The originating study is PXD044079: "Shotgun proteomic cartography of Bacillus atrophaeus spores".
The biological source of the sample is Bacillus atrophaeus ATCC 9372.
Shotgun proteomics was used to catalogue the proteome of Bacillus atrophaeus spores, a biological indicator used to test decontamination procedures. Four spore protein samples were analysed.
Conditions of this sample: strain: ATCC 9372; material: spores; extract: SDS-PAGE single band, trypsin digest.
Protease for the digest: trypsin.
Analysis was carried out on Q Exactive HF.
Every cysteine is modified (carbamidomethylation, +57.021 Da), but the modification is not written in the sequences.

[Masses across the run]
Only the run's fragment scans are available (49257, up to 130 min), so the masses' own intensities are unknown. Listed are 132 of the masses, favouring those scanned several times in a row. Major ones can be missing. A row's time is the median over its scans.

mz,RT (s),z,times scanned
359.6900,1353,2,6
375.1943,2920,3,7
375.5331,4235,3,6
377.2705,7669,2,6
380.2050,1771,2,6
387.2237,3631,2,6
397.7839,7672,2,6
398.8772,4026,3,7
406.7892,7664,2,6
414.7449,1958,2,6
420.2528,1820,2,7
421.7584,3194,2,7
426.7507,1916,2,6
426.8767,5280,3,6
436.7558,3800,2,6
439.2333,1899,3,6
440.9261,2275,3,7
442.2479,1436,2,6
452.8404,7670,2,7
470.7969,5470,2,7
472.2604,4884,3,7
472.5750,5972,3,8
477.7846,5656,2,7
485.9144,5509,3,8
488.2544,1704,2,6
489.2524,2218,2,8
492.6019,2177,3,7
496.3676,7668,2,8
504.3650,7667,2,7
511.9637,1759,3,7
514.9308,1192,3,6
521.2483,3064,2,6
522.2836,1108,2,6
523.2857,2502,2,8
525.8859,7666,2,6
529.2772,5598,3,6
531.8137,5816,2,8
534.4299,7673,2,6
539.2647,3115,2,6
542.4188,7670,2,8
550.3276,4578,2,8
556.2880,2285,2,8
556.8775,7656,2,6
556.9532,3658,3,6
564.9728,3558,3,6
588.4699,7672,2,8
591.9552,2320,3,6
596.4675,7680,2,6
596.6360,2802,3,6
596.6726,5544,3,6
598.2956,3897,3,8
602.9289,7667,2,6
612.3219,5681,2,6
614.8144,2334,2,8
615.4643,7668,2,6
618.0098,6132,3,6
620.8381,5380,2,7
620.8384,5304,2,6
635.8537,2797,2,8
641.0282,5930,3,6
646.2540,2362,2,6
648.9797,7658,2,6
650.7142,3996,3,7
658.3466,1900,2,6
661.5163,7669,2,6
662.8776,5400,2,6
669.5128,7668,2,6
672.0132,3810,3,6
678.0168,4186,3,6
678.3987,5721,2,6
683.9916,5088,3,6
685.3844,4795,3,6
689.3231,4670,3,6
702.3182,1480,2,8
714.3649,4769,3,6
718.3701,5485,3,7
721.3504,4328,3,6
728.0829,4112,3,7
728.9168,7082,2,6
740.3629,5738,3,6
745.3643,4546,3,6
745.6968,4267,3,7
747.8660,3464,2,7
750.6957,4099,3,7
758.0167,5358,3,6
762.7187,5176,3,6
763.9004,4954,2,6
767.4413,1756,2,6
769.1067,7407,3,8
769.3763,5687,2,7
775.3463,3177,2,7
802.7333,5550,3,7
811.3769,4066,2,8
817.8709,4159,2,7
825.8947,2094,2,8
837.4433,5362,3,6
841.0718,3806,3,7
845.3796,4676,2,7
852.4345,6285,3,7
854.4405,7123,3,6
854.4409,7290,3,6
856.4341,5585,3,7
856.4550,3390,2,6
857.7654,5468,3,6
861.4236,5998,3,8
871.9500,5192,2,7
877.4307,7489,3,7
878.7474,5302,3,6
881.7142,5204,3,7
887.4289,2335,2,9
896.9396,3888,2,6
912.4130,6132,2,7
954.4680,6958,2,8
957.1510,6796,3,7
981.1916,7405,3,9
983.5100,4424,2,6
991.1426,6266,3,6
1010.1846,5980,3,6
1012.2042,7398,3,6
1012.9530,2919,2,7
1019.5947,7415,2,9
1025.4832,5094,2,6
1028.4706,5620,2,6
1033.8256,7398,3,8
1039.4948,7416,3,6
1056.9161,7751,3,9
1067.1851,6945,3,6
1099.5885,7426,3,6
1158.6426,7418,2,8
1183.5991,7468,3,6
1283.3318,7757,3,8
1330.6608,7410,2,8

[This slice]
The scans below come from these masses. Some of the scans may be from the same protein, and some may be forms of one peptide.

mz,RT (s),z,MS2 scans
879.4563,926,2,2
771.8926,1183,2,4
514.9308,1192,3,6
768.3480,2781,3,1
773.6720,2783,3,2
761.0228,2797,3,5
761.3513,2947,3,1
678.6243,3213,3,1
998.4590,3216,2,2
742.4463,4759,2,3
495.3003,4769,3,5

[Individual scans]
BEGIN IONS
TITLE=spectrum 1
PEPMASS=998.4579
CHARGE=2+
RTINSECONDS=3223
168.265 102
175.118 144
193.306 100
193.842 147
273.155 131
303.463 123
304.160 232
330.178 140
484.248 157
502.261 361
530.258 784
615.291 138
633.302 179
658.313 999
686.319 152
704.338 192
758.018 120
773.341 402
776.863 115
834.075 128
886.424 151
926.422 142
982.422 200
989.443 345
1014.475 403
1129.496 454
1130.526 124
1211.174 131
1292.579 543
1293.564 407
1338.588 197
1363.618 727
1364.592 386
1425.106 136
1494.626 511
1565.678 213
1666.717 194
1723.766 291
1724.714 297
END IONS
Peptide matches:
* SGKGTAMAYDQIDGAPEER 0.99
Ion assignments:
- 175.118: y_1
- 304.160: y_2
- 530.258: y_4
- 658.313: y_6
- 773.341: y_7
- 886.424: y_8
- 1014.475: y_9
- 1129.496: y_10
- 1292.579: y_11
- 1363.618: y_12
- 1494.626: y_13
- 1565.678: y_14
- 1666.717: y_15
- 1723.766: y_16
- 926.422: y_17 2+
- 273.155: b_3
- 330.178: b_4
- 502.261: b_6
- 633.302: b_7
- 704.338: b_8
- 982.422: b_10
- 1338.588: b_13
- 484.248: b_6-H2O
- 615.291: b_7-H2O
- 686.319: b_8-H2O
- 989.443: precursor-H2O 2+

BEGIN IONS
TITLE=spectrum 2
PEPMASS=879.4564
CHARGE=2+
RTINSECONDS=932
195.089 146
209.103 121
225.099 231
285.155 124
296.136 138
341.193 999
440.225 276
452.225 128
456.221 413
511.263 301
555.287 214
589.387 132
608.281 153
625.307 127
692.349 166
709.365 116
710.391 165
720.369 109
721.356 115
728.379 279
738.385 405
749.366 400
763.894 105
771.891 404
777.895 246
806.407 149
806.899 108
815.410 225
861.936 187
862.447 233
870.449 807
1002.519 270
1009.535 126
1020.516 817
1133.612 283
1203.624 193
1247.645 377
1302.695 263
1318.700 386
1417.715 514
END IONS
Peptide matches:
* SKSHANIGTIGHVDHGK 0.99
Ion assignments:
- 341.193: y_3
- 456.221: y_4
- 555.287: y_5
- 692.349: y_6
- 749.366: y_7
- 862.447: y_8
- 1020.516: y_10
- 1133.612: y_11
- 1247.645: y_12
- 1318.700: y_13
- 728.379: y_14 2+
- 771.891: y_15 2+
- 440.225: b_4
- 511.263: b_5
- 625.307: b_6
- 738.385: b_7
- 1009.535: b_10
- 1203.624: b_12
- 1302.695: b_13
- 1417.715: b_14
- 709.365: b_14 2+
- 777.895: b_15 2+
- 806.407: b_16 2+
- 1002.519: y_10-H2O
- 285.155: b_3-H2O
- 608.281: b_6-NH3
- 720.369: b_7-H2O
- 721.356: b_7-NH3
- 710.391: a_7
- 870.449: precursor-H2O 2+
- 195.089: internal-GH
- 209.103: internal-HA
- 225.099: internal-SH
- 296.136: internal-SHA

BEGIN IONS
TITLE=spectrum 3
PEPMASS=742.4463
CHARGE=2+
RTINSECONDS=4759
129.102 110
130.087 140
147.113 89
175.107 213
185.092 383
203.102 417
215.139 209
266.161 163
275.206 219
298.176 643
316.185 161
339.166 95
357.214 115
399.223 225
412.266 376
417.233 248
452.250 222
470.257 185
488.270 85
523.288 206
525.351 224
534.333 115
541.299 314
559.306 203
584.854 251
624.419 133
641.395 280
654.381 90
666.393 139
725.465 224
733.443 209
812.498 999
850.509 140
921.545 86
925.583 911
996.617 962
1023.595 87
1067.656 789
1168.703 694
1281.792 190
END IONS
Peptide matches:
* TTLTAAISTVLHKK 0.99
Ion assignments:
- 147.113: y_1
- 275.206: y_2
- 412.266: y_3
- 525.351: y_4
- 624.419: y_5
- 725.465: y_6
- 812.498: y_7
- 925.583: y_8
- 996.617: y_9
- 1067.656: y_10
- 534.333: y_10 2+
- 1168.703: y_11
- 584.854: y_11 2+
- 1281.792: y_12
- 641.395: y_12 2+
- 203.102: b_2
- 316.185: b_3
- 417.233: b_4
- 488.270: b_5
- 559.306: b_6
- 129.102: y_1-H2O
- 130.087: y_1-NH3
- 185.092: b_2-H2O
- 298.176: b_3-H2O
- 399.223: b_4-H2O
- 470.257: b_5-H2O
- 541.299: b_6-H2O
- 654.381: b_7-H2O
- 175.107: a_2
- 733.443: precursor-H2O 2+
- 215.139: internal-TL
- 266.161: internal-HK
- 357.214: internal-LTAA

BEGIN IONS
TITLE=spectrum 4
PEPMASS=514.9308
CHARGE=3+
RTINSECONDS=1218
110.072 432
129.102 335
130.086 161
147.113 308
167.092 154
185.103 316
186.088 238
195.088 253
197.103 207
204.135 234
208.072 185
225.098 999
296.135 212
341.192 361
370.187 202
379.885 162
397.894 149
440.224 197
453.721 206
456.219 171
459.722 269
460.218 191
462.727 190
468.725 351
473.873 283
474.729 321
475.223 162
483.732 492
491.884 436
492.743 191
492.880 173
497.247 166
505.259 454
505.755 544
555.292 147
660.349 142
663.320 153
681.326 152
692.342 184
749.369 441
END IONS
Relative to scan 2, the neutral mass is about 215.13 Da lighter. Recurring here: scan 2's y_3, y_4, y_5, y_6 and y_7. Moved by the same mass: that scan's b_4 to 225.098 (b_2 here), b_5 to 296.135 (b_3 here).
Peptide matches:
* SHANIGTIGHVDHGK 0.99
Ion assignments:
- 147.113: y_1
- 204.135: y_2
- 341.192: y_3
- 456.219: y_4
- 555.292: y_5
- 692.342: y_6
- 749.369: y_7
- 225.098: b_2
- 296.135: b_3
- 681.326: b_7
- 129.102: y_1-H2O
- 130.086: y_1-NH3
- 505.259: b_5-H2O
- 663.320: b_7-H2O
- 197.103: a_2
- 167.092: internal-GH-CO
- 186.088: internal-AN
- 195.088: internal-GH
- 110.072: imm. H

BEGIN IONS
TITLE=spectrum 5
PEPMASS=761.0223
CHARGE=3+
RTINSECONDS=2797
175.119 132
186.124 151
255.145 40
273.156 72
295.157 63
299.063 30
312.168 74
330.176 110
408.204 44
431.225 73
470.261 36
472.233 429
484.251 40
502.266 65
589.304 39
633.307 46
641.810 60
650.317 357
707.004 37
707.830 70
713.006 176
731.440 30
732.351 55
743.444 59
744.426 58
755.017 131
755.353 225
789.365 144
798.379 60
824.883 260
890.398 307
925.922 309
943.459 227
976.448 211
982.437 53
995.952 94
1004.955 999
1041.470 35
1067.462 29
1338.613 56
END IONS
Compared with scan 1, the neutral mass is about 285.14 Da heavier. Shared peaks include that scan's b_3, b_4, b_6, b_7, b_10, b_13 and y_1. Moved by the same mass: that scan's y_2 to 589.304 (y_4 here), y_6 to 943.459 (y_8 here).
Peptide matches:
* SGKGTAMAYDQIDGAPEERER 0.99
Ion assignments:
- 175.119: y_1
- 589.304: y_4
- 295.157: y_4 2+
- 408.204: y_6 2+
- 943.459: y_8
- 472.233: y_8 2+
- 650.317: y_11 2+
- 707.830: y_12 2+
- 789.365: y_13 2+
- 824.883: y_14 2+
- 890.398: y_15 2+
- 925.922: y_16 2+
- 976.448: y_17 2+
- 1004.955: y_18 2+
- 713.006: y_19 3+
- 273.156: b_3
- 330.176: b_4
- 431.225: b_5
- 502.266: b_6
- 633.307: b_7
- 982.437: b_10
- 1338.613: b_13
- 798.379: y_6-NH3
- 1041.470: y_9-NH3
- 641.810: y_11-NH3 2+
- 995.952: y_18-H2O 2+
- 255.145: b_3-H2O
- 312.168: b_4-H2O
- 484.251: b_6-H2O
- 755.017: precursor-H2O 3+
- 755.353: precursor-NH3 3+
- 186.124: internal-GK

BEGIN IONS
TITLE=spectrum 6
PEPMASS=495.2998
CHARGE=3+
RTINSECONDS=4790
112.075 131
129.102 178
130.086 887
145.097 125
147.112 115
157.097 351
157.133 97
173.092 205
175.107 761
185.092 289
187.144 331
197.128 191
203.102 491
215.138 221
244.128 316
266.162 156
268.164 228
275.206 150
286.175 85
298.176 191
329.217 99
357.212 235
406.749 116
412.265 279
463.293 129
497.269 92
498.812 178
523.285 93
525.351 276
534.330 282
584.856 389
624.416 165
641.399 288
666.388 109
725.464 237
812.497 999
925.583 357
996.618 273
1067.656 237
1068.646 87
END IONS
Same neutral mass as scan 3, at another charge. Shared peaks include that scan's y_6, y_7, y_8, y_9, y_10, y_10 2+, y_11 2+ and y_12 2+.
Peptide matches:
* TTLTAAISTVLHKK 0.99
Ion assignments:
- 147.112: y_1
- 275.206: y_2
- 412.265: y_3
- 525.351: y_4
- 624.416: y_5
- 725.464: y_6
- 812.497: y_7
- 406.749: y_7 2+
- 925.583: y_8
- 463.293: y_8 2+
- 996.618: y_9
- 498.812: y_9 2+
- 1067.656: y_10
- 534.330: y_10 2+
- 584.856: y_11 2+
- 641.399: y_12 2+
- 203.102: b_2
- 129.102: y_1-H2O
- 130.086: y_1-NH3
- 185.092: b_2-H2O
- 298.176: b_3-H2O
- 175.107: a_2
- 145.097: internal-TA-CO
- 173.092: internal-TA
- 187.144: internal-TL-CO
- 197.128: internal-TL-H2O
- 215.138: internal-TL
- 244.128: internal-TAA
- 266.162: internal-HK
- 268.164: internal-LTA-H2O
- 286.175: internal-LTA
- 357.212: internal-LTAA

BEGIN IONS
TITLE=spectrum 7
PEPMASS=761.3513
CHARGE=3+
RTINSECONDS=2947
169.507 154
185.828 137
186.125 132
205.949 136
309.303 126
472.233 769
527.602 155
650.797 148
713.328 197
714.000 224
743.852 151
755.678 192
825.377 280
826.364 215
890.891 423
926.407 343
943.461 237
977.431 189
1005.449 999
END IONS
Against scan 5, the neutral mass is about 0.99 Da heavier. The peaks in common include that scan's y_8 and y_8 2+. Moved by the same mass, divided by the ion's charge: that scan's y_14 2+ to 825.377, y_15 2+ to 890.891, y_16 2+ to 926.407, y_18 2+ to 1005.449, y_19 3+ to 713.328.
Peptide matches:
* SGKGTAMAYDQ[Deamidated]IDGAPEERER 0.80
Ion assignments:
- 943.461: y_8
- 472.233: y_8 2+
- 825.377: y_14 2+
- 890.891: y_15 2+
- 926.407: y_16 2+
- 1005.449: y_18 2+
- 713.328: y_19 3+
- 755.678: precursor-NH3 3+
- 186.125: internal-GK

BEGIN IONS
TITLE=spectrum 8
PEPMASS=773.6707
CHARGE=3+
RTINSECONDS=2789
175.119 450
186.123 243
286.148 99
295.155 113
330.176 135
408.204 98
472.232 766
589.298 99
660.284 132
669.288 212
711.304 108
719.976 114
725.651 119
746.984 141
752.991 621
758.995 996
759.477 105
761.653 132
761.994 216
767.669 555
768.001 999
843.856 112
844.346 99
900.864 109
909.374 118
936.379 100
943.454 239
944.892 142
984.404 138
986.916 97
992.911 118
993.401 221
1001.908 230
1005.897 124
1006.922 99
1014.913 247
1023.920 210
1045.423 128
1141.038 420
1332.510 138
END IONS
Peptide matches:
* SGKGTAMAYDQIDGAPEERER, carrying a calcium ion in place of two protons (+37.947 Da) at an undetermined site 0.40
Ion assignments:
- 175.119: y_1
- 589.298: y_4
- 295.155: y_4 2+
- 408.204: y_6 2+
- 943.454: y_8
- 472.232: y_8 2+
- 843.856: y_14 2+
- 909.374: y_15 2+
- 944.892: y_16 2+
- 1023.920: y_18 2+
- 725.651: y_19 3+
- 330.176: b_4
- 286.148: y_2-H2O
- 900.864: y_15-NH3 2+
- 936.379: y_16-NH3 2+
- 986.916: y_17-NH3 2+
- 1014.913: y_18-H2O 2+
- 767.669: precursor-H2O 3+
- 768.001: precursor-NH3 3+
- 186.123: internal-GK

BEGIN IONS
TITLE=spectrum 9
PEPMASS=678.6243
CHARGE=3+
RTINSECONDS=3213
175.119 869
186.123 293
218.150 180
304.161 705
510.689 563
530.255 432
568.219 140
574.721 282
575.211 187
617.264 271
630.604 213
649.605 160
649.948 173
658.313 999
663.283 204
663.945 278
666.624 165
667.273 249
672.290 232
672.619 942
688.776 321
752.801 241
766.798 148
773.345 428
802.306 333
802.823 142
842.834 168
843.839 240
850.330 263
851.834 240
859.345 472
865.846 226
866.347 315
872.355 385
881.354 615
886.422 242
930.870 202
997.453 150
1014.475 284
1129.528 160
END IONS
Against scan 1, this peptide measures about 37.95 Da heavier. The peaks in common include that scan's y_1, y_2, y_4, y_6, y_7, y_8 and y_9.
Peptide matches:
* SGKGTAMAYDQIDGAPEER plus a calcium ion in place of two protons (+37.947 Da), site not determined 0.90
Ion assignments:
- 175.119: y_1
- 304.161: y_2
- 530.255: y_4
- 658.313: y_6
- 773.345: y_7
- 886.422: y_8
- 1014.475: y_9
- 766.798: y_13 2+
- 802.306: y_14 2+
- 881.354: y_16 2+
- 630.604: y_17 3+
- 649.605: y_18 3+
- 510.689: b_10 2+
- 574.721: b_11 2+
- 688.776: b_13 2+
- 752.801: b_15 2+
- 865.846: b_17 2+
- 997.453: y_9-NH3
- 843.839: y_15-H2O 2+
- 872.355: y_16-H2O 2+
- 672.619: precursor-H2O 3+
- 186.123: internal-GK
- 866.347: b_17 2+ 13C

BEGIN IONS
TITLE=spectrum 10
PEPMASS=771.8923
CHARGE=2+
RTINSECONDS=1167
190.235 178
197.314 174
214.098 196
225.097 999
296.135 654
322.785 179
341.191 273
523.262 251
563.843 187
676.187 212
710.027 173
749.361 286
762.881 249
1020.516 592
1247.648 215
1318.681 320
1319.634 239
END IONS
The same neutral mass as scan 4, at another charge. The peaks in common include scan 4's b_2, b_3, y_3 and y_7.
Peptide matches:
* SHANIGTIGHVDHGK 0.90
Ion assignments:
- 341.191: y_3
- 749.361: y_7
- 1020.516: y_10
- 1247.648: y_12
- 1318.681: y_13
- 225.097: b_2
- 296.135: b_3
- 523.262: b_5
- 762.881: precursor-H2O 2+

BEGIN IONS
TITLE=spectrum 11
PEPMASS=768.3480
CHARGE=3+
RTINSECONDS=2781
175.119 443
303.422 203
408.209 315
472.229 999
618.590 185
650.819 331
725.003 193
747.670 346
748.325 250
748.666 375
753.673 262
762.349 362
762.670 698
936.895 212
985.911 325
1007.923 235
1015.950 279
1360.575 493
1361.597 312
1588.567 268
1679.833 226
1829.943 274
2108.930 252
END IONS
Peptide matches:
* SGKGTAMAYDQIDGAPEERER and a sodium ion in place of a proton (+21.982 Da), position not fixed by the fragments 0.40
Ion assignments:
- 175.119: y_1
- 408.209: y_6 2+
- 472.229: y_8 2+
- 936.895: y_16 2+
- 1015.950: y_18 2+
- 1360.575: b_13
- 762.349: precursor-H2O 3+
- 762.670: precursor-NH3 3+

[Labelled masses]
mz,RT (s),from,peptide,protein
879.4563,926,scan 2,SKSHANIGTIGHVDHGK,tuf
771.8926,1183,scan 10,SHANIGTIGHVDHGK,tuf
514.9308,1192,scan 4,SHANIGTIGHVDHGK,tuf
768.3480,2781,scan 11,SGKGTAMAYDQIDGAPEERER with a sodium ion in place of a proton (+21.982 Da); the site is not settled (only a guess),"tuf, if the peptide is right"
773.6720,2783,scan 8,"SGKGTAMAYDQIDGAPEERER, carrying a calcium ion in place of two protons (+37.947 Da) at an undetermined site (only a guess)","tuf, if the peptide is right"
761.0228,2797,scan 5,SGKGTAMAYDQIDGAPEERER,tuf
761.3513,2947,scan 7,SGKGTAMAYDQ[Deamidated]IDGAPEERER (uncertain),"tuf, if the peptide is right"
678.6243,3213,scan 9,"SGKGTAMAYDQIDGAPEER and a calcium ion in place of two protons (+37.947 Da), position not fixed by the fragments",tuf
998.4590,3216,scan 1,SGKGTAMAYDQIDGAPEER,tuf
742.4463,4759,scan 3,TTLTAAISTVLHKK,tuf
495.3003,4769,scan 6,TTLTAAISTVLHKK,tuf

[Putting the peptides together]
- Scans 1, 2, 3, 4, 5, 6, 9 and 10: 5 peptides of Elongation factor Tu (tuf, A0ABN3ZL50). These scans cover residues 9-60 of its 396 residues. Scans 7, 8 and 11 may belong here too.